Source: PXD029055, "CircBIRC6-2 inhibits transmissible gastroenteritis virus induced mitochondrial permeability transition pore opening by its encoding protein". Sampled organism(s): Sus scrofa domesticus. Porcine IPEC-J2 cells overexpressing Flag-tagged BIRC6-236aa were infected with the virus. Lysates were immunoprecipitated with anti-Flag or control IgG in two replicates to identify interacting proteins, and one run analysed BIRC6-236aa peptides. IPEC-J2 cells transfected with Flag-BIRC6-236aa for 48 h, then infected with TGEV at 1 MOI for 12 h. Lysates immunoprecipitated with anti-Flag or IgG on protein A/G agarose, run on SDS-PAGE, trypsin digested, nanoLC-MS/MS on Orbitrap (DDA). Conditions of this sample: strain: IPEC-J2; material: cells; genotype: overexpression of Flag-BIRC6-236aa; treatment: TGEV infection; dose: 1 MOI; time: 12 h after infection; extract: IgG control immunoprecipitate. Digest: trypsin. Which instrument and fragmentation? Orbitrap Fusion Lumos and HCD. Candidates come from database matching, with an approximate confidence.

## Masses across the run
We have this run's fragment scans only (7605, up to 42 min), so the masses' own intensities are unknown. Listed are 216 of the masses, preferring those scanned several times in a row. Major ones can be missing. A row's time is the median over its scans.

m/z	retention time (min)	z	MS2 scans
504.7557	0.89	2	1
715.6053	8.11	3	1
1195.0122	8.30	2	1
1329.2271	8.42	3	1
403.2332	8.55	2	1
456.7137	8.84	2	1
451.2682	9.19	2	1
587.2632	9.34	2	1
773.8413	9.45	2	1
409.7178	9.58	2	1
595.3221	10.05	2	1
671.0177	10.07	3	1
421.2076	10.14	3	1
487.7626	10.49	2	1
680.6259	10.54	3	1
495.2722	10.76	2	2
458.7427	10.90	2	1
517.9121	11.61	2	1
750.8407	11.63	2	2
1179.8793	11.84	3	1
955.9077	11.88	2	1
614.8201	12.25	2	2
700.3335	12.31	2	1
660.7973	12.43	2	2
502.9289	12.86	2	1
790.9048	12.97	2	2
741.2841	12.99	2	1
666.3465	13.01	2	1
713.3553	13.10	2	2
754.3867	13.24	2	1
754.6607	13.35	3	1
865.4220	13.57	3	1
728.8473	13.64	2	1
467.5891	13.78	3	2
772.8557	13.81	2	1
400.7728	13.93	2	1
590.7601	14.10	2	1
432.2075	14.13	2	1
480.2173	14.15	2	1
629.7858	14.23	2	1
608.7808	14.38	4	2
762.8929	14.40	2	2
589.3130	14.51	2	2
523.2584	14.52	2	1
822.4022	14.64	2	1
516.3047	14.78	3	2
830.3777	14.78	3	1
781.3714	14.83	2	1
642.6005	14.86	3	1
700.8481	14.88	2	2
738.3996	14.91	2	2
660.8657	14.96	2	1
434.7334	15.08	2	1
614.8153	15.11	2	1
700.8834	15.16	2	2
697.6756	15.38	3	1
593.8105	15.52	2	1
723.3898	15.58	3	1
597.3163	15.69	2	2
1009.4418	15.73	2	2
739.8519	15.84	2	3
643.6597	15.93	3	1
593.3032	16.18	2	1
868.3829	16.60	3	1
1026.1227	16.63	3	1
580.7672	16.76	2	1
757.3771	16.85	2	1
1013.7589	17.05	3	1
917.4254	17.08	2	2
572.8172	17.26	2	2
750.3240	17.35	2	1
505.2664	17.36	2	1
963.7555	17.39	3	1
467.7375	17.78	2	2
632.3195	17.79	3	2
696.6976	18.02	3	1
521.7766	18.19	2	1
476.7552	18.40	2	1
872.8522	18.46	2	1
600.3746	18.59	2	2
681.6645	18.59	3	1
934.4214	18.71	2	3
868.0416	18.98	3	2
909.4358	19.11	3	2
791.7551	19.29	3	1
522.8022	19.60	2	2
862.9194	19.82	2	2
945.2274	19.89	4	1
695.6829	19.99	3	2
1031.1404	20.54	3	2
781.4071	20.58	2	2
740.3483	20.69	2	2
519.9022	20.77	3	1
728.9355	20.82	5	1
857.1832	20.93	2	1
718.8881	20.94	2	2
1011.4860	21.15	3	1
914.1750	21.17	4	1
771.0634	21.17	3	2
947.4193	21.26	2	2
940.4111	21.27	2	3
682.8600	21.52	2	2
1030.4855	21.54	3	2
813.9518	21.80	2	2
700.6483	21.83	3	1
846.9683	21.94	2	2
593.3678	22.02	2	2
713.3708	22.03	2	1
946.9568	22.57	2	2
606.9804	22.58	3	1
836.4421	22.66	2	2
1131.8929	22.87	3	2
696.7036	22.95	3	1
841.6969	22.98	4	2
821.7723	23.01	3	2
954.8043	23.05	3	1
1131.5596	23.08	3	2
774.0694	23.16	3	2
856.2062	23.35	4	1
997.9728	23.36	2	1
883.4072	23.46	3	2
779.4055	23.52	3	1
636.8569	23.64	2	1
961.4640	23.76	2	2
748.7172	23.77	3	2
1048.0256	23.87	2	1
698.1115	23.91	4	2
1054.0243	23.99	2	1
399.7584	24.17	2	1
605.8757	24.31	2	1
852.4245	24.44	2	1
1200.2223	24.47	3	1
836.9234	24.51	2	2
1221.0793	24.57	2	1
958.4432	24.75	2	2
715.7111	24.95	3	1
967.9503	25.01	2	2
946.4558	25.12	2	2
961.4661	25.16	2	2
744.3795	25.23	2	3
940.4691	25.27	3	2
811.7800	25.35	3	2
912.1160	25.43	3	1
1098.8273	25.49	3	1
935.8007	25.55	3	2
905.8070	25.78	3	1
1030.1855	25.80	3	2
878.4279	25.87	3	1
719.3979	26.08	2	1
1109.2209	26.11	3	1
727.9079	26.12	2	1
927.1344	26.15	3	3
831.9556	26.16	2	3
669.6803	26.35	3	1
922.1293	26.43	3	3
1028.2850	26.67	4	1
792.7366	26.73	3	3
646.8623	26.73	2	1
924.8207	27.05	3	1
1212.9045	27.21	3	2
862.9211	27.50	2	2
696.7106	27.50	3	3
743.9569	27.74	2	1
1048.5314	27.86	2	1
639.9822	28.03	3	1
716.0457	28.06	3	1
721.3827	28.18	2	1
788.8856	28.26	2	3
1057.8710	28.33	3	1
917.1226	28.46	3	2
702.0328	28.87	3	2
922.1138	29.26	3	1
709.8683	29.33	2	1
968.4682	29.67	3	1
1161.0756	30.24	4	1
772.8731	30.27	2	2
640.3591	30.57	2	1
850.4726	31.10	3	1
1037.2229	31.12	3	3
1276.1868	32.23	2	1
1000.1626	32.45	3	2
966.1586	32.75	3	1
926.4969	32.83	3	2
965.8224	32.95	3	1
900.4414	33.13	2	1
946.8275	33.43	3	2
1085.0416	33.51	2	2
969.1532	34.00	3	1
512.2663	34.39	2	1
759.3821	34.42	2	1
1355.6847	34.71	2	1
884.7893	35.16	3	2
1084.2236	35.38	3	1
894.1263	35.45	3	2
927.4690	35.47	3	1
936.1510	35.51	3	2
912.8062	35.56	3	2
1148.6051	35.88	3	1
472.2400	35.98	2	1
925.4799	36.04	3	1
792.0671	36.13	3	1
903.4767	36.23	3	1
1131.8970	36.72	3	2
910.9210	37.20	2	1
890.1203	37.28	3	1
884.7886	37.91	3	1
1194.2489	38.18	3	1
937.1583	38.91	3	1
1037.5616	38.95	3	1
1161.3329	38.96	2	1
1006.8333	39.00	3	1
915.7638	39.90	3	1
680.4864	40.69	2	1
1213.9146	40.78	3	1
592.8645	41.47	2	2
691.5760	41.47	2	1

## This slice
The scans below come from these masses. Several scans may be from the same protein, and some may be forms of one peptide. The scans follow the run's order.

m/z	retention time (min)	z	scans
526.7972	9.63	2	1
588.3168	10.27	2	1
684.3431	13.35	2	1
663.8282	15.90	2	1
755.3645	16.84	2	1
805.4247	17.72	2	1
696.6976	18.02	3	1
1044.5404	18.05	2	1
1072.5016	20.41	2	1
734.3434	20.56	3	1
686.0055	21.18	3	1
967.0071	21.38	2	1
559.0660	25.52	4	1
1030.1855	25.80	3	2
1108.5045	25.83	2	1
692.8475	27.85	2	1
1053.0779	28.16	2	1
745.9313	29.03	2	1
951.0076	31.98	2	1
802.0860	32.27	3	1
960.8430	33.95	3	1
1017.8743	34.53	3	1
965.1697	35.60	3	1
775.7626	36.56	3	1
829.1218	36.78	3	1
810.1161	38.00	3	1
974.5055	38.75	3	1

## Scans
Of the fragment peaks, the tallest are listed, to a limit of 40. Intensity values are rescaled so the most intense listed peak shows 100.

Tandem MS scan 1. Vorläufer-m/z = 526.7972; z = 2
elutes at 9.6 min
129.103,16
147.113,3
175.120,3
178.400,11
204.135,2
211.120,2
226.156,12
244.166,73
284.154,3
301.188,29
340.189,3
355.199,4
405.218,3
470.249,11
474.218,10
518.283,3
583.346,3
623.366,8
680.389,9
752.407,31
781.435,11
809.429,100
Fragment ions:
| m/z | ion |
|---|---|
| 147.113 | y1 |
| 244.166 | y2 |
| 583.346 | y5 |
| 470.249 | b4 |
| 284.154 | b5^2+ |
| 680.389 | b6 |
| 809.429 | b7 |
| 405.218 | b7^2+ |
| 129.103 | y1-H2O |
| 226.156 | y2-H2O |
| 355.199 | y3-H2O |
| 781.435 | a7 |
| 518.283 | p-NH3^2+ |
| 340.189 | internal PLE |
Peptide matches:
1) [Carbamidomethyl]-ARGQPLEPK (30%)

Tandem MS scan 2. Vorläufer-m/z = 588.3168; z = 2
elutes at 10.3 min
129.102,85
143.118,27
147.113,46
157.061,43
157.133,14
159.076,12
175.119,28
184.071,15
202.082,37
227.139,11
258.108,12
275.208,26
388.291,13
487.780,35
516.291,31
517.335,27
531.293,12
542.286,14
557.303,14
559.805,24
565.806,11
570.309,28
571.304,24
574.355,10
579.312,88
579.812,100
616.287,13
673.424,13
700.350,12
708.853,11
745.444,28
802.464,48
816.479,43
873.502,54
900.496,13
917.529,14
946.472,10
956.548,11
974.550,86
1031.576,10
Fragment ions:
| m/z | ion |
|---|---|
| 147.113 | y1 |
| 275.208 | y2 |
| 388.291 | y3 |
| 574.355 | y4 |
| 673.424 | y5 |
| 802.464 | y6 |
| 873.502 | y7 |
| 974.550 | y8 |
| 487.780 | y8^2+ |
| 1031.576 | y9 |
| 516.291 | y9^2+ |
| 559.805 | y10^2+ |
| 202.082 | b3 |
| 129.102 | y1-H2O |
| 956.548 | y8-H2O |
| 184.071 | b3-H2O |
| 579.312 | p-H2O^2+ |
| 159.076 | internal GT |
| 579.812 | p-H2O^2+ iso1 |
Peptide matches:
1) GSGTAEVE[Carbamidomethyl]LKK (70%)
Source protein: Pyruvate kinase (PKM, A0A0B8S031), if the peptide is right

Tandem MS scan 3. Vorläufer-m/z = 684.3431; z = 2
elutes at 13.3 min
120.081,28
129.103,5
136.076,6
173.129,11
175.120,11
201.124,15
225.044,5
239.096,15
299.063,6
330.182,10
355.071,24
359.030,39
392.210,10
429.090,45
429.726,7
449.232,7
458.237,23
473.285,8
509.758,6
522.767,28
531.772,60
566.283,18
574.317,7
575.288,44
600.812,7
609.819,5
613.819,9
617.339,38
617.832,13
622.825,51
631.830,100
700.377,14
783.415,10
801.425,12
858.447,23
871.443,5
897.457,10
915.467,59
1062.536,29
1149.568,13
Fragment ions:
| m/z | ion |
|---|---|
| 175.120 | y1 |
| 473.285 | y4 |
| 617.339 | y6 |
| 201.124 | b2 |
| 1149.568 | y11-H2O |
| 575.288 | y11-H2O^2+ |
| 330.182 | b3-H2O |
| 173.129 | a2 |
| 120.081 | imm(F) |
Peptide matches:
1) LSFGGTM[Carbamidomethyl]GSNALR (35%)
Source protein: Keratin, type II cytoskeletal 7 (A0A4X1WC36) (or a close relative), if the peptide is right

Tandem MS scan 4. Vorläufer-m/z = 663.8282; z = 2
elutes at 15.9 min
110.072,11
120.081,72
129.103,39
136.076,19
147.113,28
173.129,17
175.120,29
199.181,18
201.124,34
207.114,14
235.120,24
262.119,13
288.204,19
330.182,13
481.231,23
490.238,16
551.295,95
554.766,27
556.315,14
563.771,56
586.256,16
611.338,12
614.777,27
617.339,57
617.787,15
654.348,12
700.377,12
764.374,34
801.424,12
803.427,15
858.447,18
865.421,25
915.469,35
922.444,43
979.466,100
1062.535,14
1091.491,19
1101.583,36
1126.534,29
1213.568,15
Fragment ions:
| m/z | ion |
|---|---|
| 175.120 | y1 |
| 288.204 | y2 |
| 617.339 | y6 |
| 764.374 | y7 |
| 865.421 | y8 |
| 922.444 | y9 |
| 979.466 | y10 |
| 490.238 | y10^2+ |
| 1126.534 | y11 |
| 563.771 | y11^2+ |
| 1213.568 | y12 |
| 201.124 | b2 |
| 700.377 | y7-CH4SO |
| 801.424 | y8-CH4SO |
| 858.447 | y9-CH4SO |
| 915.469 | y10-CH4SO |
| 481.231 | y10-H2O^2+ |
| 1062.535 | y11-CH4SO |
| 554.766 | y11-H2O^2+ |
| 330.182 | b3-H2O |
| 173.129 | a2 |
| 262.119 | internal FGG |
| 120.081 | imm(F) |
Peptide matches:
1) LSFGGTM[Oxidation]GSNALR (99%)
Source protein: Keratin, type II cytoskeletal 7 (A0A4X1WC36) (or a close relative)

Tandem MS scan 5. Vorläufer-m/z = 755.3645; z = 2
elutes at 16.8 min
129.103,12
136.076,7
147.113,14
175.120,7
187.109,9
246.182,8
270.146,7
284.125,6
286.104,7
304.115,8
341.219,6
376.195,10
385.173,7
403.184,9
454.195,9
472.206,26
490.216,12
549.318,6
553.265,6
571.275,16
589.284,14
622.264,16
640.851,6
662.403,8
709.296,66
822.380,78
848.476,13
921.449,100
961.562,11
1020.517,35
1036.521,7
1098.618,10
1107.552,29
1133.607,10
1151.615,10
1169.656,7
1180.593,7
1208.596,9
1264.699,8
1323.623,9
Fragment ions:
| m/z | ion |
|---|---|
| 175.120 | y1 |
| 376.195 | y3 |
| 622.264 | y5 |
| 709.296 | y6 |
| 822.380 | y7 |
| 921.449 | y8 |
| 1020.517 | y9 |
| 1107.552 | y10 |
| 1208.596 | y11 |
| 1323.623 | y12 |
| 187.109 | b2 |
| 403.184 | b4 |
| 490.216 | b5 |
| 589.284 | b6 |
| 284.125 | b3-H2O |
| 385.173 | b4-H2O |
| 472.206 | b5-H2O |
| 571.275 | b6-H2O |
| 286.104 | internal SDT-H2O |
| 304.115 | internal SDT |
Peptide matches:
1) VSDTSVVLSMDNSR (99%)
Source protein: Keratin, type II cytoskeletal 7 (A0A4X1WC36) (or a close relative)

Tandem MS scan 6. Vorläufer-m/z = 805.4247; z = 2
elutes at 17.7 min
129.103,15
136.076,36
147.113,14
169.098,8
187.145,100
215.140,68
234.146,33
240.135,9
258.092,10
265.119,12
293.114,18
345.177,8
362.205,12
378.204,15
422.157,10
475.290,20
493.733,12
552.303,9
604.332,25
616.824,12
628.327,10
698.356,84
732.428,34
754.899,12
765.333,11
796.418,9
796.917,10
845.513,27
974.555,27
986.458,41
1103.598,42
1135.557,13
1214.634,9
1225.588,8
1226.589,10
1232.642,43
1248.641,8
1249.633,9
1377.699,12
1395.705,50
Fragment ions:
| m/z | ion |
|---|---|
| 147.113 | y1 |
| 234.146 | y2 |
| 362.205 | y3 |
| 475.290 | y4 |
| 604.332 | y5 |
| 732.428 | y6 |
| 845.513 | y7 |
| 974.555 | y8 |
| 1103.598 | y9 |
| 552.303 | y9^2+ |
| 1232.642 | y10 |
| 616.824 | y10^2+ |
| 1395.705 | y11 |
| 698.356 | y11^2+ |
| 754.899 | y12^2+ |
| 215.140 | b2 |
| 378.204 | b3 |
| 765.333 | b6 |
| 1135.557 | b9 |
| 1248.641 | b10 |
| 129.103 | y1-H2O |
| 345.177 | y3-NH3 |
| 1214.634 | y10-H2O |
| 1377.699 | y11-H2O |
| 187.145 | a2 |
| 796.418 | p-H2O^2+ |
| 265.119 | internal YE-CO |
| 293.114 | internal YE |
| 422.157 | internal YEE |
| 136.076 | imm(Y) |
| 796.917 | p-H2O^2+ iso1 |
Peptide matches:
1) TLYEEELKELQSK (99%)
Source protein: Keratin, type II cytoskeletal 7 (A0A4X1WC36) (or a close relative)

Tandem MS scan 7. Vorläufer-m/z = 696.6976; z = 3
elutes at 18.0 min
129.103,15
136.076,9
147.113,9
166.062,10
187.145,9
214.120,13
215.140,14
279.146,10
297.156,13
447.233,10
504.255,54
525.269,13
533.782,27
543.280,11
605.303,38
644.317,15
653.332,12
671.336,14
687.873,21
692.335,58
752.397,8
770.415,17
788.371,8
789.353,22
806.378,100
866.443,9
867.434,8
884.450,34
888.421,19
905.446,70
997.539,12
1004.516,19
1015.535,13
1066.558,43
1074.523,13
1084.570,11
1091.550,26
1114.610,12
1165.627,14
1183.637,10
Fragment ions:
| m/z | ion |
|---|---|
| 447.233 | y5 |
| 504.255 | y6 |
| 605.303 | y7 |
| 692.335 | y8 |
| 806.378 | y9 |
| 905.446 | y10 |
| 1004.516 | y11 |
| 1091.550 | y12 |
| 215.140 | b2 |
| 543.280 | b6 |
| 671.336 | b8 |
| 770.415 | b9 |
| 884.450 | b10 |
| 997.539 | b11 |
| 1084.570 | b12 |
| 1183.637 | b13 |
| 788.371 | y9-H2O |
| 789.353 | y9-NH3 |
| 888.421 | y10-NH3 |
| 1074.523 | y12-NH3 |
| 525.269 | b6-H2O |
| 653.332 | b8-H2O |
| 752.397 | b9-H2O |
| 866.443 | b10-H2O |
| 1066.558 | b12-H2O |
| 1165.627 | b13-H2O |
| 187.145 | a2 |
| 214.120 | internal VN |
Peptide matches:
1) LTGDGVGAVNISVVNSTGGAGSR (99%)
Source protein: Keratin, type II cytoskeletal 7 (A0A4X1WC36) (or a close relative)

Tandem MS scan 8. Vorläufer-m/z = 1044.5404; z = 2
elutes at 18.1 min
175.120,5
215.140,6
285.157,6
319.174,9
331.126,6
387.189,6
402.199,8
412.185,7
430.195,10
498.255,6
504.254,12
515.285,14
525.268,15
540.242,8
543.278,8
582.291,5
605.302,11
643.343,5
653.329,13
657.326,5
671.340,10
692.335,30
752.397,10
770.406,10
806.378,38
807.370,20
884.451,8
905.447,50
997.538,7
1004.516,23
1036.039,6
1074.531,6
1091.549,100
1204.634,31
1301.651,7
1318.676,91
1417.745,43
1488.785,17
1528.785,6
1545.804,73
The same neutral mass as scan 7, at another charge and at about the same time. Recurring here: scan 7's b11, y6, y7, y8, y9, y10, y11 and y12.
Fragment ions:
| m/z | ion |
|---|---|
| 175.120 | y1 |
| 319.174 | y3 |
| 504.254 | y6 |
| 605.302 | y7 |
| 692.335 | y8 |
| 806.378 | y9 |
| 905.447 | y10 |
| 1004.516 | y11 |
| 1091.549 | y12 |
| 1204.634 | y13 |
| 1318.676 | y14 |
| 1417.745 | y15 |
| 1488.785 | y16 |
| 1545.804 | y17 |
| 215.140 | b2 |
| 387.189 | b4 |
| 543.278 | b6 |
| 671.340 | b8 |
| 770.406 | b9 |
| 884.451 | b10 |
| 997.538 | b11 |
| 1074.531 | y12-NH3 |
| 1301.651 | y14-NH3 |
| 1528.785 | y17-NH3 |
| 525.268 | b6-H2O |
| 582.291 | b7-H2O |
| 653.329 | b8-H2O |
| 752.397 | b9-H2O |
| 515.285 | a6 |
| 643.343 | a8 |
| 285.157 | internal AVN |
| 331.126 | internal TGDG |
| 402.199 | internal VNST |
Peptide matches:
1) LTGDGVGAVNISVVNSTGGAGSR (99%)
Source protein: Keratin, type II cytoskeletal 7 (A0A4X1WC36) (or a close relative)

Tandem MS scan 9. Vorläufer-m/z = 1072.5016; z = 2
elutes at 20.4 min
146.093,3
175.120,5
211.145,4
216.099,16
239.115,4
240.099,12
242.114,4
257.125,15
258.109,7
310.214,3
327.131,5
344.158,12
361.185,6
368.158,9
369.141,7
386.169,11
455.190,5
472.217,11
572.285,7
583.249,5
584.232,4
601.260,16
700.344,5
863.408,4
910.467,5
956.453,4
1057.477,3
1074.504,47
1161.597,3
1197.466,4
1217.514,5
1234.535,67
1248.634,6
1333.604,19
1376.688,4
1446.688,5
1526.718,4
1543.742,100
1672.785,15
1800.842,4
Fragment ions:
| m/z | ion |
|---|---|
| 175.120 | y1 |
| 572.285 | y4 |
| 700.344 | y5 |
| 863.408 | y6 |
| 1074.504 | y8 |
| 1234.535 | y9 |
| 1333.604 | y10 |
| 1446.688 | y11 |
| 1543.742 | y12 |
| 1672.785 | y13 |
| 1800.842 | y14 |
| 216.099 | b2 |
| 344.158 | b3 |
| 472.217 | b4 |
| 601.260 | b5 |
| 910.467 | b8 |
| 1057.477 | y8-NH3 |
| 1217.514 | y9-NH3 |
| 1526.718 | y12-NH3 |
| 327.131 | b3-NH3 |
| 455.190 | b4-NH3 |
| 583.249 | b5-H2O |
| 584.232 | b5-NH3 |
| 211.145 | internal PL |
| 240.099 | internal QE-H2O |
| 257.125 | internal QQ |
| 258.109 | internal QE |
| 310.214 | internal PLV |
| 368.158 | internal QQE-H2O |
| 386.169 | internal QQE |
Peptide matches:
1) SQQQEPLVC[Carbamidomethyl]PNYQSYFR (99%)

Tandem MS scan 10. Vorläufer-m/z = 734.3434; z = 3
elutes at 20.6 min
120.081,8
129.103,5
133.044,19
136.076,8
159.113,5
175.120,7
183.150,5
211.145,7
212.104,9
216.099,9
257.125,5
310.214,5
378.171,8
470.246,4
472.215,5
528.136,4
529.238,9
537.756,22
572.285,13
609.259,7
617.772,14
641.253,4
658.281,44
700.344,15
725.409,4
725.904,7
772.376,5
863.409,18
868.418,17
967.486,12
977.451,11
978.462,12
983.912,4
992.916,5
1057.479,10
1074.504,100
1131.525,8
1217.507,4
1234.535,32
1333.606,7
Against scan 9, the neutral mass is about 57.02 Da heavier. The peaks in common include scan 9's b4, y1, y4, y5, y6, y8, y9 and y10. Moved by the same mass: that scan's b5 to 658.281, b8 to 967.486.
Fragment ions:
| m/z | ion |
|---|---|
| 175.120 | y1 |
| 572.285 | y4 |
| 700.344 | y5 |
| 863.409 | y6 |
| 977.451 | y7 |
| 1074.504 | y8 |
| 537.756 | y8^2+ |
| 1234.535 | y9 |
| 617.772 | y9^2+ |
| 1333.606 | y10 |
| 772.376 | y12^2+ |
| 216.099 | b2 |
| 472.215 | b4 |
| 658.281 | b5 |
| 868.418 | b7 |
| 967.486 | b8 |
| 529.238 | y8-NH3^2+ |
| 1217.507 | y9-NH3 |
| 609.259 | y9-NH3^2+ |
| 641.253 | b5-NH3 |
| 183.150 | internal PL-CO |
| 211.145 | internal PL |
| 212.104 | internal PN |
| 257.125 | internal QQ |
| 310.214 | internal PLV |
| 470.246 | internal PLVC[Carbamidomethyl] |
| 120.081 | imm(F) |
| 133.044 | imm(C(cam)) |
| 136.076 | imm(Y) |
| 978.462 | y7 iso1 |
Peptide matches:
1) SQQQE[Carbamidomethyl]PLVC[Carbamidomethyl]PNYQSYFR (55%)
2) [Carbamidomethyl]-SQQQEPLVC[Carbamidomethyl]PNYQSYFR (30%)
The doubt is over which residue is modified.

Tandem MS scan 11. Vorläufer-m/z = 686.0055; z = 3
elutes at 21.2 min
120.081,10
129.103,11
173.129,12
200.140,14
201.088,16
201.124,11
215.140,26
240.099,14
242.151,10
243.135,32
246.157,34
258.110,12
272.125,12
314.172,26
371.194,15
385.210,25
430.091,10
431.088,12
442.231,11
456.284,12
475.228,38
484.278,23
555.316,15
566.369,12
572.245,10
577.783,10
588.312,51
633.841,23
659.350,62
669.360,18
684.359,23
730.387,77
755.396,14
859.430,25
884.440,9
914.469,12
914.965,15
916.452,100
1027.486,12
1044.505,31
Fragment ions:
| m/z | ion |
|---|---|
| 246.157 | y2 |
| 475.228 | y4 |
| 588.312 | y5 |
| 659.350 | y6 |
| 730.387 | y7 |
| 859.430 | y8 |
| 916.452 | y9 |
| 1044.505 | y10 |
| 243.135 | b2 |
| 314.172 | b3 |
| 385.210 | b4 |
| 484.278 | b5 |
| 555.316 | b6 |
| 684.359 | b7 |
| 755.396 | b8 |
| 884.440 | b9 |
| 1027.486 | y10-NH3 |
| 577.783 | y11-H2O^2+ |
| 215.140 | a2 |
| 456.284 | a5 |
| 201.088 | internal EA |
| 240.099 | internal EQ-H2O |
| 242.151 | internal AAV |
| 258.110 | internal EQ |
| 272.125 | internal EAA |
| 371.194 | internal EAAV |
Peptide matches:
1) LEAAVAEAEQQGEAALNDAR (99%)

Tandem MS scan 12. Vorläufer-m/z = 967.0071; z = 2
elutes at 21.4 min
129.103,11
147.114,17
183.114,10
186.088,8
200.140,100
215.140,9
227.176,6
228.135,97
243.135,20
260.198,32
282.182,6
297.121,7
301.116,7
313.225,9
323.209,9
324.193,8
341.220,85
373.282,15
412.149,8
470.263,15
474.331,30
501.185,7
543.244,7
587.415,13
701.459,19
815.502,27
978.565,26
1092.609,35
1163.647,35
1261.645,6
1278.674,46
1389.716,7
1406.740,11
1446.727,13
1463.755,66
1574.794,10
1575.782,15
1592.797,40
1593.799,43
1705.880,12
Fragment ions:
| m/z | ion |
|---|---|
| 147.114 | y1 |
| 260.198 | y2 |
| 373.282 | y3 |
| 474.331 | y4 |
| 587.415 | y5 |
| 701.459 | y6 |
| 815.502 | y7 |
| 978.565 | y8 |
| 1092.609 | y9 |
| 1163.647 | y10 |
| 1278.674 | y11 |
| 1406.740 | y12 |
| 1463.755 | y13 |
| 1592.797 | y14 |
| 1705.880 | y15 |
| 228.135 | b2 |
| 341.220 | b3 |
| 470.263 | b4 |
| 129.103 | y1-H2O |
| 1261.645 | y11-NH3 |
| 1389.716 | y12-NH3 |
| 1446.727 | y13-NH3 |
| 1574.794 | y14-H2O |
| 1575.782 | y14-NH3 |
| 323.209 | b3-H2O |
| 324.193 | b3-NH3 |
| 200.140 | a2 |
| 313.225 | a3 |
| 186.088 | internal GQ |
| 215.140 | internal LT |
| 227.176 | internal LL |
| 243.135 | internal LE |
| 301.116 | internal GQD |
| 1593.799 | y14 iso1 |
Peptide matches:
1) NLLEGQDANYNNLTIIK (99%)
Source protein: Keratin, type I cytoskeletal 19 (A0A480NN13) (or a close relative)

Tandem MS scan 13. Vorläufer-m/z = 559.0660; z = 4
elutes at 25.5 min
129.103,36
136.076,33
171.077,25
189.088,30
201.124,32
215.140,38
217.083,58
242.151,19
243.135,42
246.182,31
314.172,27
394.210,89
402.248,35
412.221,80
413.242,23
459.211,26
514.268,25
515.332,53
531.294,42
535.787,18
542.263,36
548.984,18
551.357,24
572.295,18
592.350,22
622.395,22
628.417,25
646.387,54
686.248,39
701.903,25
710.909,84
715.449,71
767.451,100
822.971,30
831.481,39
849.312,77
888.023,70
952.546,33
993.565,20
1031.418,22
Fragment ions:
| m/z | ion |
|---|---|
| 551.357 | y4 |
| 622.395 | y5 |
| 993.565 | y8 |
| 646.387 | y11^2+ |
| 710.909 | y12^2+ |
| 767.451 | y13^2+ |
| 831.481 | y14^2+ |
| 888.023 | y15^2+ |
| 592.350 | y15^3+ |
| 952.546 | y16^2+ |
| 217.083 | b2 |
| 459.211 | b4 |
| 572.295 | b5 |
| 129.103 | y1-H2O |
| 701.903 | y12-H2O^2+ |
| 822.971 | y14-NH3^2+ |
| 189.088 | a2 |
| 215.140 | internal LE-CO |
| 242.151 | internal LQ |
| 243.135 | internal LE |
| 314.172 | internal ELA |
| 413.242 | internal IEGL |
| 136.076 | imm(Y) |
Peptide matches:
1) TDLELQIEGLKEELAYLKK (99%)
Source protein: Keratin, type I cytoskeletal 19 (A0A480NN13) (or a close relative)

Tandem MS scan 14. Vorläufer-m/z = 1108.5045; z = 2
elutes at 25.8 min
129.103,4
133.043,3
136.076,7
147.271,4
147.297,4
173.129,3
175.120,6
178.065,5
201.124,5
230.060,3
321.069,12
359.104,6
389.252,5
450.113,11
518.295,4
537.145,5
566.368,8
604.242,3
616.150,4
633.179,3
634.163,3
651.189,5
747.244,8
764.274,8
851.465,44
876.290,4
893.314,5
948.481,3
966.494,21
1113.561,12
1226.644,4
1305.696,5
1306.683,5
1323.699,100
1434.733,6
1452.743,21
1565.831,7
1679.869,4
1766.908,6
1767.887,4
Fragment ions:
| m/z | ion |
|---|---|
| 175.120 | y1 |
| 389.252 | y3 |
| 518.295 | y4 |
| 851.465 | y7 |
| 966.494 | y8 |
| 1113.561 | y9 |
| 1226.644 | y10 |
| 1323.699 | y11 |
| 1452.743 | y12 |
| 1565.831 | y13 |
| 1679.869 | y14 |
| 1766.908 | y15 |
| 948.481 | y16^2+ |
| 321.069 | b2 |
| 450.113 | b3 |
| 537.145 | b4 |
| 651.189 | b5 |
| 764.274 | b6 |
| 893.314 | b7 |
| 1305.696 | y11-H2O |
| 1306.683 | y11-NH3 |
| 1434.733 | y12-H2O |
| 633.179 | b5-H2O |
| 634.163 | b5-NH3 |
| 747.244 | b6-NH3 |
| 876.290 | b7-NH3 |
| 133.043 | a1 |
| 136.076 | imm(Y) |
Peptide matches:
1) C[Carbamidomethyl]C[Carbamidomethyl]ESNLEPLFS[Formyl]GYIETLR (90%)

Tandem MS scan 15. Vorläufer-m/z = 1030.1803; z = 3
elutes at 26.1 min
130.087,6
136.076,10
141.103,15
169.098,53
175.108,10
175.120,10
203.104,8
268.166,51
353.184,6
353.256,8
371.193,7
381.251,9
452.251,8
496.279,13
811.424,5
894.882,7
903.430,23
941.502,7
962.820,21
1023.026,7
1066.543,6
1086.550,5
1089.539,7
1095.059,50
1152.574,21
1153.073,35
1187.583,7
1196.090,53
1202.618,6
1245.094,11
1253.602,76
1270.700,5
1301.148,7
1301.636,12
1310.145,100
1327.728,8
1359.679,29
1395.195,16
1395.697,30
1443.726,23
Fragment ions:
| m/z | ion |
|---|---|
| 175.120 | y1 |
| 903.430 | y7 |
| 1089.539 | y9 |
| 1202.618 | y10 |
| 811.424 | y13^2+ |
| 941.502 | y15^2+ |
| 1023.026 | y16^2+ |
| 1066.543 | y17^2+ |
| 1095.059 | y18^2+ |
| 1152.574 | y19^2+ |
| 1196.090 | y20^2+ |
| 1253.602 | y21^2+ |
| 1310.145 | y22^2+ |
| 1359.679 | y23^2+ |
| 1395.195 | y24^2+ |
| 1443.726 | y25^2+ |
| 962.820 | y25^3+ |
| 203.104 | b2 |
| 371.193 | b4 |
| 1086.550 | y18-NH3^2+ |
| 1187.583 | y20-NH3^2+ |
| 1245.094 | y21-NH3^2+ |
| 1301.148 | y22-H2O^2+ |
| 1301.636 | y22-NH3^2+ |
| 353.184 | b4-H2O |
| 452.251 | b5-H2O |
| 175.108 | a2 |
| 141.103 | internal PA-CO |
| 169.098 | internal PA |
| 268.166 | internal PAV |
| 381.251 | internal PAVL |
| 496.279 | internal PAVLD |
| 136.076 | imm(Y) |
| 1153.073 | y19^2+ iso1 |
| 1395.697 | y24^2+ iso1 |
Peptide matches:
1) TTPAVLDSDGSYFLYNK[Methyl]LSVPTSEWQR (85%)

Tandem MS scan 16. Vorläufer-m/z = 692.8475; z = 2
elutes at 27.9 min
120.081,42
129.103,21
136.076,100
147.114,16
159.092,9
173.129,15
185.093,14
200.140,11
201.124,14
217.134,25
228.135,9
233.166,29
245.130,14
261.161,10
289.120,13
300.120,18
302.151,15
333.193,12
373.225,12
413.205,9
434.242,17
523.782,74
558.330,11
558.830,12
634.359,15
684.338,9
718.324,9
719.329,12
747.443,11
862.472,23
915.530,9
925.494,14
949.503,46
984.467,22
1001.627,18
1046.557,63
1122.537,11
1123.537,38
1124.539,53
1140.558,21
Fragment ions:
| m/z | ion |
|---|---|
| 147.114 | y1 |
| 984.467 | y9 |
| 1140.558 | y11 |
| 245.130 | b2 |
| 302.151 | b3 |
| 129.103 | y1-H2O |
| 1123.537 | y11-NH3 |
| 217.134 | a2 |
| 120.081 | imm(F) |
Peptide matches:
1) PFGVTSNSDVFSK (65%)
Source protein: Protein disulfide-isomerase (P4HB, A0A8D1DZH8), if the peptide is right

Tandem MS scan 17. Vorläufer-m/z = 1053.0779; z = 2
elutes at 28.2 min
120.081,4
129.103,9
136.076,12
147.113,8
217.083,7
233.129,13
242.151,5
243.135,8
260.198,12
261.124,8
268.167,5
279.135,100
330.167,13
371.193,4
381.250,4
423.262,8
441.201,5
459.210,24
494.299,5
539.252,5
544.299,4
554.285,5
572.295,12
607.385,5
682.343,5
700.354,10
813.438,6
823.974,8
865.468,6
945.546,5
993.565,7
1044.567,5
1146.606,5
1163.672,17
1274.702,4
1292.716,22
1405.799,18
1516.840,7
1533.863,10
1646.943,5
Compared with scan 13, this peptide measures about 128.09 Da lighter. Recurring here: that scan's b2, b4 and b5. Moved by the same mass, divided by the ion's charge: that scan's y4 to 423.262 (y3 here), y5 to 494.299 (y4 here), y8 to 865.468 (y7 here), y15^2+ to 823.974 (y14^2+ here).
Fragment ions:
| m/z | ion |
|---|---|
| 147.113 | y1 |
| 260.198 | y2 |
| 423.262 | y3 |
| 494.299 | y4 |
| 607.385 | y5 |
| 865.468 | y7 |
| 993.565 | y8 |
| 1163.672 | y10 |
| 1292.716 | y11 |
| 1405.799 | y12 |
| 1533.863 | y13 |
| 1646.943 | y14 |
| 823.974 | y14^2+ |
| 217.083 | b2 |
| 330.167 | b3 |
| 459.210 | b4 |
| 572.295 | b5 |
| 700.354 | b6 |
| 813.438 | b7 |
| 129.103 | y1-H2O |
| 1274.702 | y11-H2O |
| 1516.840 | y13-NH3 |
| 441.201 | b4-H2O |
| 554.285 | b5-H2O |
| 682.343 | b6-H2O |
| 544.299 | a5 |
| 1044.567 | p-NH3^2+ |
| 242.151 | internal LQ |
| 243.135 | internal LE |
| 371.193 | internal ELQ |
| 136.076 | imm(Y) |
Peptide matches:
1) TDLELQIEGLKEELAYLK (99%)
Source protein: Keratin, type I cytoskeletal 19 (A0A480NN13) (or a close relative)

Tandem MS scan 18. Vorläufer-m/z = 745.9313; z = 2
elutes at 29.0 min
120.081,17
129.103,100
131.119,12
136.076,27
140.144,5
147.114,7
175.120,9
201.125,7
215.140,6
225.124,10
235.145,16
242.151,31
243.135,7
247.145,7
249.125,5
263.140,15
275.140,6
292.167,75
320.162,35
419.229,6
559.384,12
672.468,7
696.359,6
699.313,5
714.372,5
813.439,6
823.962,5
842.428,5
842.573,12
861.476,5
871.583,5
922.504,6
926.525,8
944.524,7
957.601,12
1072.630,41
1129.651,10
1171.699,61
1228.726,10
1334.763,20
Fragment ions:
| m/z | ion |
|---|---|
| 147.114 | y1 |
| 559.384 | y5 |
| 672.468 | y6 |
| 842.573 | y8 |
| 957.601 | y9 |
| 1072.630 | y10 |
| 1171.699 | y11 |
| 1334.763 | y12 |
| 320.162 | b2 |
| 419.229 | b3 |
| 129.103 | a1 |
| 292.167 | a2 |
| 201.125 | internal IS |
| 235.145 | internal YV-CO |
| 263.140 | internal YV |
| 136.076 | imm(Y) |
Peptide matches:
1) [Carbamidomethyl]-VYVDDGLISLLVK (80%)
Source protein: Pyruvate kinase (PKM, A0A0B8S031), if the peptide is right

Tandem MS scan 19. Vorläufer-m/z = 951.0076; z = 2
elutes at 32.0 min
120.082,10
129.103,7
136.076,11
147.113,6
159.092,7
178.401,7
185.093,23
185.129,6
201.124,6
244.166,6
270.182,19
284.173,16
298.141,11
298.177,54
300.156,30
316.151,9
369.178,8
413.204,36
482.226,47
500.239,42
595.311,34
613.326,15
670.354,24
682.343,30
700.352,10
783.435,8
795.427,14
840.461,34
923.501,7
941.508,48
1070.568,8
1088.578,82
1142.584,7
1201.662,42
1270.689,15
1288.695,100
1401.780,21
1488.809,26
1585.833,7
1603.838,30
Fragment ions:
| m/z | ion |
|---|---|
| 147.113 | y1 |
| 284.173 | y2 |
| 670.354 | y6 |
| 783.435 | y7 |
| 840.461 | y8 |
| 941.508 | y9 |
| 1088.578 | y10 |
| 1201.662 | y11 |
| 1603.838 | y15 |
| 185.093 | b2 |
| 298.177 | b3 |
| 413.204 | b4 |
| 500.239 | b5 |
| 613.326 | b6 |
| 700.352 | b7 |
| 1288.695 | b13 |
| 1401.780 | b14 |
| 1488.809 | b15 |
| 129.103 | y1-H2O |
| 923.501 | y9-H2O |
| 1070.568 | y10-H2O |
| 1585.833 | y15-H2O |
| 482.226 | b5-H2O |
| 595.311 | b6-H2O |
| 682.343 | b7-H2O |
| 795.427 | b8-H2O |
| 270.182 | a3 |
| 185.129 | internal AL |
| 201.124 | internal SL |
| 298.141 | internal LDS-H2O |
| 300.156 | internal ALD |
| 316.151 | internal LDS |
| 120.082 | imm(F) |
Peptide matches:
1) [Acetyl]-AALDSLSLFTGLGLSEHK (99%)
Source protein: Glutamine--tRNA ligase (QARS1, A0A8D1LML5)

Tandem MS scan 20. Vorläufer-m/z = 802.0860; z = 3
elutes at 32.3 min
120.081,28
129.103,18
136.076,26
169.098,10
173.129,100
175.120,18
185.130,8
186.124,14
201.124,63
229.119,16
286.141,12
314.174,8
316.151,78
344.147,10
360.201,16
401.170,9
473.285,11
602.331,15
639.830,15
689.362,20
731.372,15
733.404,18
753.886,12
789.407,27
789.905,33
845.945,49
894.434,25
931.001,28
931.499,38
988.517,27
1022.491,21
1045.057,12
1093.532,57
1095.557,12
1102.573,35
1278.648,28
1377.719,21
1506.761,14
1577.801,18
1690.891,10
Fragment ions:
| m/z | ion |
|---|---|
| 175.120 | y1 |
| 360.201 | y3 |
| 473.285 | y4 |
| 602.331 | y5 |
| 731.372 | y6 |
| 894.434 | y7 |
| 1022.491 | y8 |
| 1093.532 | y9 |
| 1278.648 | y10 |
| 639.830 | y10^2+ |
| 1377.719 | y11 |
| 689.362 | y11^2+ |
| 1506.761 | y12 |
| 753.886 | y12^2+ |
| 1577.801 | y13 |
| 789.407 | y13^2+ |
| 1690.891 | y14 |
| 845.945 | y14^2+ |
| 931.001 | y16^2+ |
| 988.517 | y17^2+ |
| 1045.057 | y18^2+ |
| 1102.573 | y19^2+ |
| 201.124 | b2 |
| 316.151 | b3 |
| 173.129 | a2 |
| 185.130 | internal IA |
| 229.119 | internal LD |
| 286.141 | internal LDG |
| 314.174 | internal IAE |
| 344.147 | internal DLD |
| 401.170 | internal DLDG |
| 136.076 | imm(Y) |
| 789.905 | y13^2+ iso1 |
| 931.499 | y16^2+ iso1 |
Peptide matches:
1) SLDLDGIIAEVK[Carbamidomethyl]AQYEEIANR (90%)
Source protein: Keratin, type II cytoskeletal 7 (A0A4X1WC36) (or a close relative)

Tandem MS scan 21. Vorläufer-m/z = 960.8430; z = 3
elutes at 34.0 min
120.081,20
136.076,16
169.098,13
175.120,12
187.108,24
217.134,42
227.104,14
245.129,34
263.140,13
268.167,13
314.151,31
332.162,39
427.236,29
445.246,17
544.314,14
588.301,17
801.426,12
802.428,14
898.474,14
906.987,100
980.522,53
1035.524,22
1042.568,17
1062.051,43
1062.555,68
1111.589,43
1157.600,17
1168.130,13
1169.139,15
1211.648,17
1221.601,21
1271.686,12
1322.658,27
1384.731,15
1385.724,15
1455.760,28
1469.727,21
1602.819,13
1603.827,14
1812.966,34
Fragment ions:
| m/z | ion |
|---|---|
| 588.301 | y6 |
| 801.426 | y8 |
| 1042.568 | y10 |
| 1157.600 | y11 |
| 1384.731 | y13 |
| 1455.760 | y14 |
| 1602.819 | y15 |
| 1812.966 | y17 |
| 906.987 | y17^2+ |
| 980.522 | y18^2+ |
| 1062.051 | y19^2+ |
| 1111.589 | y20^2+ |
| 1168.130 | y21^2+ |
| 1211.648 | y22^2+ |
| 898.474 | y17-NH3^2+ |
| 187.108 | a2 |
| 169.098 | internal PA |
| 217.134 | internal PF-CO |
| 245.129 | internal PF |
| 263.140 | internal VY |
| 314.151 | internal PFS-H2O |
| 332.162 | internal PFS |
| 445.246 | internal PFSI |
| 544.314 | internal PFSIV |
| 120.081 | imm(F) |
| 136.076 | imm(Y) |
| 1062.555 | y19^2+ iso1 |
| 1385.724 | y13 iso1 |
| 1603.827 | y15 iso1 |
Peptide matches:
1) DVPFSIVYFPLFANLDQLGRPASGEK (99%)
Source protein: Mitochondrial glutamate carrier 1 (SLC25A22, A0A0B8RSA0)

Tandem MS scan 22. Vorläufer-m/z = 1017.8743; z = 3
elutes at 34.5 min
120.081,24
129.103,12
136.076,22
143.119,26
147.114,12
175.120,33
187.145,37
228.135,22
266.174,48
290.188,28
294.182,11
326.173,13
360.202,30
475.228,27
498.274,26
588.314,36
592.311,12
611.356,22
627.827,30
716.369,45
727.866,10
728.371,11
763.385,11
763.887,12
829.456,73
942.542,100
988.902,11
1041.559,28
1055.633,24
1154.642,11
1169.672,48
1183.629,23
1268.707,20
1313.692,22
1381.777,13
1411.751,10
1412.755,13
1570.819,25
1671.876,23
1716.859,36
Fragment ions:
| m/z | ion |
|---|---|
| 147.114 | y1 |
| 294.182 | y2 |
| 498.274 | y4 |
| 611.356 | y5 |
| 1411.751 | y13 |
| 592.311 | b13^2+ |
| 627.827 | b14^2+ |
| 727.866 | b16^2+ |
| 763.385 | b17^2+ |
| 129.103 | y1-H2O |
| 120.081 | imm(F) |
| 728.371 | b16^2+ iso1 |
| 763.887 | b17^2+ iso1 |
| 1412.755 | y13 iso1 |
Peptide matches:
1) RTGPAATTLADGAAAEALVESSEVAVIGFFK isolated at M+2 (90%)
Source protein: Protein disulfide-isomerase (P4HB, A0A8D1DZH8)

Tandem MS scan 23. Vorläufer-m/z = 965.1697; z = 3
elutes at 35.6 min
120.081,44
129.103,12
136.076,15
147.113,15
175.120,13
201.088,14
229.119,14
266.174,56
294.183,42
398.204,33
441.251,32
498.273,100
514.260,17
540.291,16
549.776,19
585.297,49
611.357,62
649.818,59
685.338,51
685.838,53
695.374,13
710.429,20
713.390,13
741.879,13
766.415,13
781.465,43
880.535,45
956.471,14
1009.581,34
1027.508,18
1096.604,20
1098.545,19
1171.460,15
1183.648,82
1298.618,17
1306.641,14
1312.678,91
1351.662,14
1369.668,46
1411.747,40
Fragment ions:
| m/z | ion |
|---|---|
| 147.113 | y1 |
| 294.183 | y2 |
| 441.251 | y3 |
| 498.273 | y4 |
| 611.357 | y5 |
| 710.429 | y6 |
| 781.465 | y7 |
| 880.535 | y8 |
| 1009.581 | y9 |
| 1096.604 | y10 |
| 1183.648 | y11 |
| 1312.678 | y12 |
| 1411.747 | y13 |
| 398.204 | b5 |
| 713.390 | b8 |
| 956.471 | b11 |
| 1027.508 | b12 |
| 1098.545 | b13 |
| 1298.618 | b15 |
| 1369.668 | b16 |
| 129.103 | y1-H2O |
| 540.291 | y10-NH3^2+ |
| 695.374 | b8-H2O |
| 766.415 | b9-H2O |
| 1351.662 | b16-H2O |
| 201.088 | internal AE |
| 229.119 | internal VE |
| 120.081 | imm(F) |
Peptide matches:
1) TGPAATTLADGAAAEALVESSEVAVIGFFK (99%)
Source protein: Protein disulfide-isomerase (P4HB, A0A8D1DZH8)

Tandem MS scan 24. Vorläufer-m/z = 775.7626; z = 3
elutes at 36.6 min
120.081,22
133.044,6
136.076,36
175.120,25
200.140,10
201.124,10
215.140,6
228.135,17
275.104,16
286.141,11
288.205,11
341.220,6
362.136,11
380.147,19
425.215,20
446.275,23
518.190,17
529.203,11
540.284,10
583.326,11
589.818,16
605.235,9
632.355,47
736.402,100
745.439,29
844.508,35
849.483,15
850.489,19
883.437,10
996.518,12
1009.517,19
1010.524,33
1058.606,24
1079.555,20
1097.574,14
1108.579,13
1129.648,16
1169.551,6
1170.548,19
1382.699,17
Fragment ions:
| m/z | ion |
|---|---|
| 175.120 | y1 |
| 288.205 | y2 |
| 446.275 | y4 |
| 632.355 | y5 |
| 745.439 | y6 |
| 844.508 | y7 |
| 1058.606 | y9 |
| 1129.648 | y10 |
| 583.326 | b5 |
| 883.437 | b8 |
| 996.518 | b9 |
| 1097.574 | b10 |
| 1382.699 | b13 |
| 1079.555 | b10-H2O |
| 286.141 | internal VAD |
Peptide matches:
1) SPWLVGNELTVADVVLWSALR (99%)
Source protein: Aminoacyl tRNA synthase complex-interacting multifunctional protein 2 (AIMP2, A0A8D1QVJ3)

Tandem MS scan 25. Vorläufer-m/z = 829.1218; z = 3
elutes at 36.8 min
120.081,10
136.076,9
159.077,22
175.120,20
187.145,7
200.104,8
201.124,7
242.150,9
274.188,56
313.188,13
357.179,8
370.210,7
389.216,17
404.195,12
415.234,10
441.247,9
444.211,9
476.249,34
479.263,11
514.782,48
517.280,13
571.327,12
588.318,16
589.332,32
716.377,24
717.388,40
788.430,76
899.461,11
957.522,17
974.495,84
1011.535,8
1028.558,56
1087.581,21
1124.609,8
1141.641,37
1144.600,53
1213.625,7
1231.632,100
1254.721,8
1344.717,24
Fragment ions:
| m/z | ion |
|---|---|
| 175.120 | y1 |
| 274.188 | y2 |
| 389.216 | y3 |
| 476.249 | y4 |
| 589.332 | y5 |
| 717.388 | y6 |
| 788.430 | y7 |
| 974.495 | y8 |
| 1087.581 | y9 |
| 1144.600 | y10 |
| 1231.632 | y11 |
| 1344.717 | y12 |
| 404.195 | b4 |
| 517.280 | b5 |
| 588.318 | b6 |
| 716.377 | b7 |
| 957.522 | b9 |
| 1028.558 | b10 |
| 1141.641 | b11 |
| 1254.721 | b12 |
| 571.327 | y5-H2O |
| 1213.625 | y11-H2O |
| 1011.535 | b10-NH3 |
| 1124.609 | b11-NH3 |
| 200.104 | internal AQ |
| 201.124 | internal IS |
| 242.150 | internal QL |
| 313.188 | internal AQL |
| 357.179 | internal GIE[Carbamidomethyl] |
| 370.210 | internal QIQ |
| 441.247 | internal QLAQ |
| 444.211 | internal SGIE[Carbamidomethyl] |
| 120.081 | imm(F) |
Peptide matches:
1) FGAQLAQIQALISGIE[Carbamidomethyl]AQLSDVR (90%)
Source protein: Keratin, type I cytoskeletal 19 (A0A480NN13) (or a close relative)

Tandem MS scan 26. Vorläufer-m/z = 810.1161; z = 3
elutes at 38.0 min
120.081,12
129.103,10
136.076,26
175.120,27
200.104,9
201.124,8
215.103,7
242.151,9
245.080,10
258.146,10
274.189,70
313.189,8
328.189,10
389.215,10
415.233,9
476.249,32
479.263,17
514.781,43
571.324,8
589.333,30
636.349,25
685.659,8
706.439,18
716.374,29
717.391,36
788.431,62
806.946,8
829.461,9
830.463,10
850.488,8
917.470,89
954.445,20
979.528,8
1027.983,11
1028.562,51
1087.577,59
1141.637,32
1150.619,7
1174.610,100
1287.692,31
Relative to scan 25, this peptide measures about 57.02 Da lighter. Recurring here: scan 25's b11, y1, y2, y3, y4, y5, y6 and y7. Moved by the same mass: scan 25's y8 to 917.470, y10 to 1087.577, y11 to 1174.610, y12 to 1287.692.
Fragment ions:
| m/z | ion |
|---|---|
| 175.120 | y1 |
| 274.189 | y2 |
| 389.215 | y3 |
| 476.249 | y4 |
| 589.333 | y5 |
| 717.391 | y6 |
| 788.431 | y7 |
| 917.470 | y8 |
| 1087.577 | y10 |
| 1174.610 | y11 |
| 1287.692 | y12 |
| 716.374 | b7 |
| 829.461 | b8 |
| 1028.562 | b10 |
| 1141.637 | b11 |
| 571.324 | y5-H2O |
| 200.104 | internal AQ |
| 201.124 | internal IS |
| 215.103 | internal DV |
| 242.151 | internal QL |
| 258.146 | internal ISG |
| 313.189 | internal AQL |
| 120.081 | imm(F) |
| 830.463 | b8 iso1 |
Peptide matches:
1) FGAQLAQIQALISGIEAQLSDVR (99%)
Source protein: Keratin, type I cytoskeletal 19 (A0A480NN13) (or a close relative)

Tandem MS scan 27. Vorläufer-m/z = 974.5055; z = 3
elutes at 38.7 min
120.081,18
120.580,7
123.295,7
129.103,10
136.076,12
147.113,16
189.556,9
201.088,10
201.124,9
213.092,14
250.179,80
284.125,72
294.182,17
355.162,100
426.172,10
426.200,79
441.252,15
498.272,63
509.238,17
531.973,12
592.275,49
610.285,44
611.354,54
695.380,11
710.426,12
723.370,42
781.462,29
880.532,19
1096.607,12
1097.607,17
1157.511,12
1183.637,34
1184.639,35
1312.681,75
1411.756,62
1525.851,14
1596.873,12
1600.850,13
Compared with scan 23, the neutral mass is about 28.01 Da heavier. Shared peaks include scan 23's y5, y6, y7, y8, y10, y11, y12 and y13. Moved by the same mass: scan 23's b5 to 426.200.
Fragment ions:
| m/z | ion |
|---|---|
| 147.113 | y1 |
| 294.182 | y2 |
| 441.252 | y3 |
| 498.272 | y4 |
| 611.354 | y5 |
| 710.426 | y6 |
| 781.462 | y7 |
| 880.532 | y8 |
| 1096.607 | y10 |
| 1183.637 | y11 |
| 1312.681 | y12 |
| 1411.756 | y13 |
| 284.125 | b3 |
| 355.162 | b4 |
| 426.200 | b5 |
| 129.103 | y1-H2O |
| 509.238 | b6-H2O |
| 610.285 | b7-H2O |
| 723.370 | b8-H2O |
| 201.088 | internal AE |
| 120.081 | imm(F) |
| 1097.607 | y10 iso1 |
| 1184.639 | y11 iso1 |
Peptide matches:
1) [Formyl]-TGPAATTLADGAAAEALVESSEVAVIGFFK (90%)
Source protein: Protein disulfide-isomerase (P4HB, A0A8D1DZH8)

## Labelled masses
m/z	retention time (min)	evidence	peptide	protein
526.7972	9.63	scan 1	[Carbamidomethyl]-ARGQPLEPK (only a guess)	-
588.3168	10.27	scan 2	GSGTAEVE[Carbamidomethyl]LKK (uncertain)	PKM, if the peptide is right
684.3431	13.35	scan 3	LSFGGTM[Carbamidomethyl]GSNALR (only a guess)	Keratin, type II cytoskeletal 7 (A0A4X1WC36) (or a close relative), if the peptide is right
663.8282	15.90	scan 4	LSFGGTM[Oxidation]GSNALR	Keratin, type II cytoskeletal 7 (A0A4X1WC36) (or a close relative)
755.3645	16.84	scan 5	VSDTSVVLSMDNSR	Keratin, type II cytoskeletal 7 (A0A4X1WC36) (or a close relative)
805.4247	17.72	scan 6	TLYEEELKELQSK	Keratin, type II cytoskeletal 7 (A0A4X1WC36) (or a close relative)
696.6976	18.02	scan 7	LTGDGVGAVNISVVNSTGGAGSR	Keratin, type II cytoskeletal 7 (A0A4X1WC36) (or a close relative)
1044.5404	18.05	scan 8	LTGDGVGAVNISVVNSTGGAGSR	Keratin, type II cytoskeletal 7 (A0A4X1WC36) (or a close relative)
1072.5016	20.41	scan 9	SQQQEPLVC[Carbamidomethyl]PNYQSYFR	-
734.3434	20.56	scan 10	SQQQE[Carbamidomethyl]PLVC[Carbamidomethyl]PNYQSYFR (site uncertain)	-
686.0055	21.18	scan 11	LEAAVAEAEQQGEAALNDAR	-
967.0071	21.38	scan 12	NLLEGQDANYNNLTIIK	Keratin, type I cytoskeletal 19 (A0A480NN13) (or a close relative)
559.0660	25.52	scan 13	TDLELQIEGLKEELAYLKK	Keratin, type I cytoskeletal 19 (A0A480NN13) (or a close relative)
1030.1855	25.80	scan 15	TTPAVLDSDGSYFLYNK[Methyl]LSVPTSEWQR	-
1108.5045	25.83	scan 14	C[Carbamidomethyl]C[Carbamidomethyl]ESNLEPLFS[Formyl]GYIETLR	-
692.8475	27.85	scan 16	PFGVTSNSDVFSK (uncertain)	P4HB, if the peptide is right
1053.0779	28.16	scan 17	TDLELQIEGLKEELAYLK	Keratin, type I cytoskeletal 19 (A0A480NN13) (or a close relative)
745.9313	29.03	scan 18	[Carbamidomethyl]-VYVDDGLISLLVK (uncertain)	PKM, if the peptide is right
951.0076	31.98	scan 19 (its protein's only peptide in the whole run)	[Acetyl]-AALDSLSLFTGLGLSEHK	QARS1 (rests on one peptide)
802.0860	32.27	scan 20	SLDLDGIIAEVK[Carbamidomethyl]AQYEEIANR	Keratin, type II cytoskeletal 7 (A0A4X1WC36) (or a close relative)
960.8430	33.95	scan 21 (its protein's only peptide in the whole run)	DVPFSIVYFPLFANLDQLGRPASGEK	SLC25A22 (rests on one peptide)
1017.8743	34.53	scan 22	RTGPAATTLADGAAAEALVESSEVAVIGFFK isolated at M+2	P4HB
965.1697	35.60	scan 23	TGPAATTLADGAAAEALVESSEVAVIGFFK	P4HB
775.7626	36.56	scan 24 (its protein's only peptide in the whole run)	SPWLVGNELTVADVVLWSALR	AIMP2 (rests on one peptide)
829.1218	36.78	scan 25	FGAQLAQIQALISGIE[Carbamidomethyl]AQLSDVR	Keratin, type I cytoskeletal 19 (A0A480NN13) (or a close relative)
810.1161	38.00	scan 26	FGAQLAQIQALISGIEAQLSDVR	Keratin, type I cytoskeletal 19 (A0A480NN13) (or a close relative)
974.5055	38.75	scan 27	[Formyl]-TGPAATTLADGAAAEALVESSEVAVIGFFK	P4HB

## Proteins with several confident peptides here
- Scans 4, 5, 6, 7, 8 and 20: 5 peptides of Keratin, type II cytoskeletal 7 (A0A4X1WC36). These scans cover residues 230-277 and 406-441 of its 468 residues. Scan 3 may belong here too.
- Scans 12, 13, 17, 25 and 26: 4 peptides of Keratin, type I cytoskeletal 19 (A0A480NN13). These scans cover residues 206-224, 339-361 and 390-406 of its 408 residues.
- Scans 22, 23 and 27: 2 peptides of Protein disulfide-isomerase (P4HB, A0A8D1DZH8). These scans cover residues 132-162 of its 623 residues. Scan 16 may belong here too.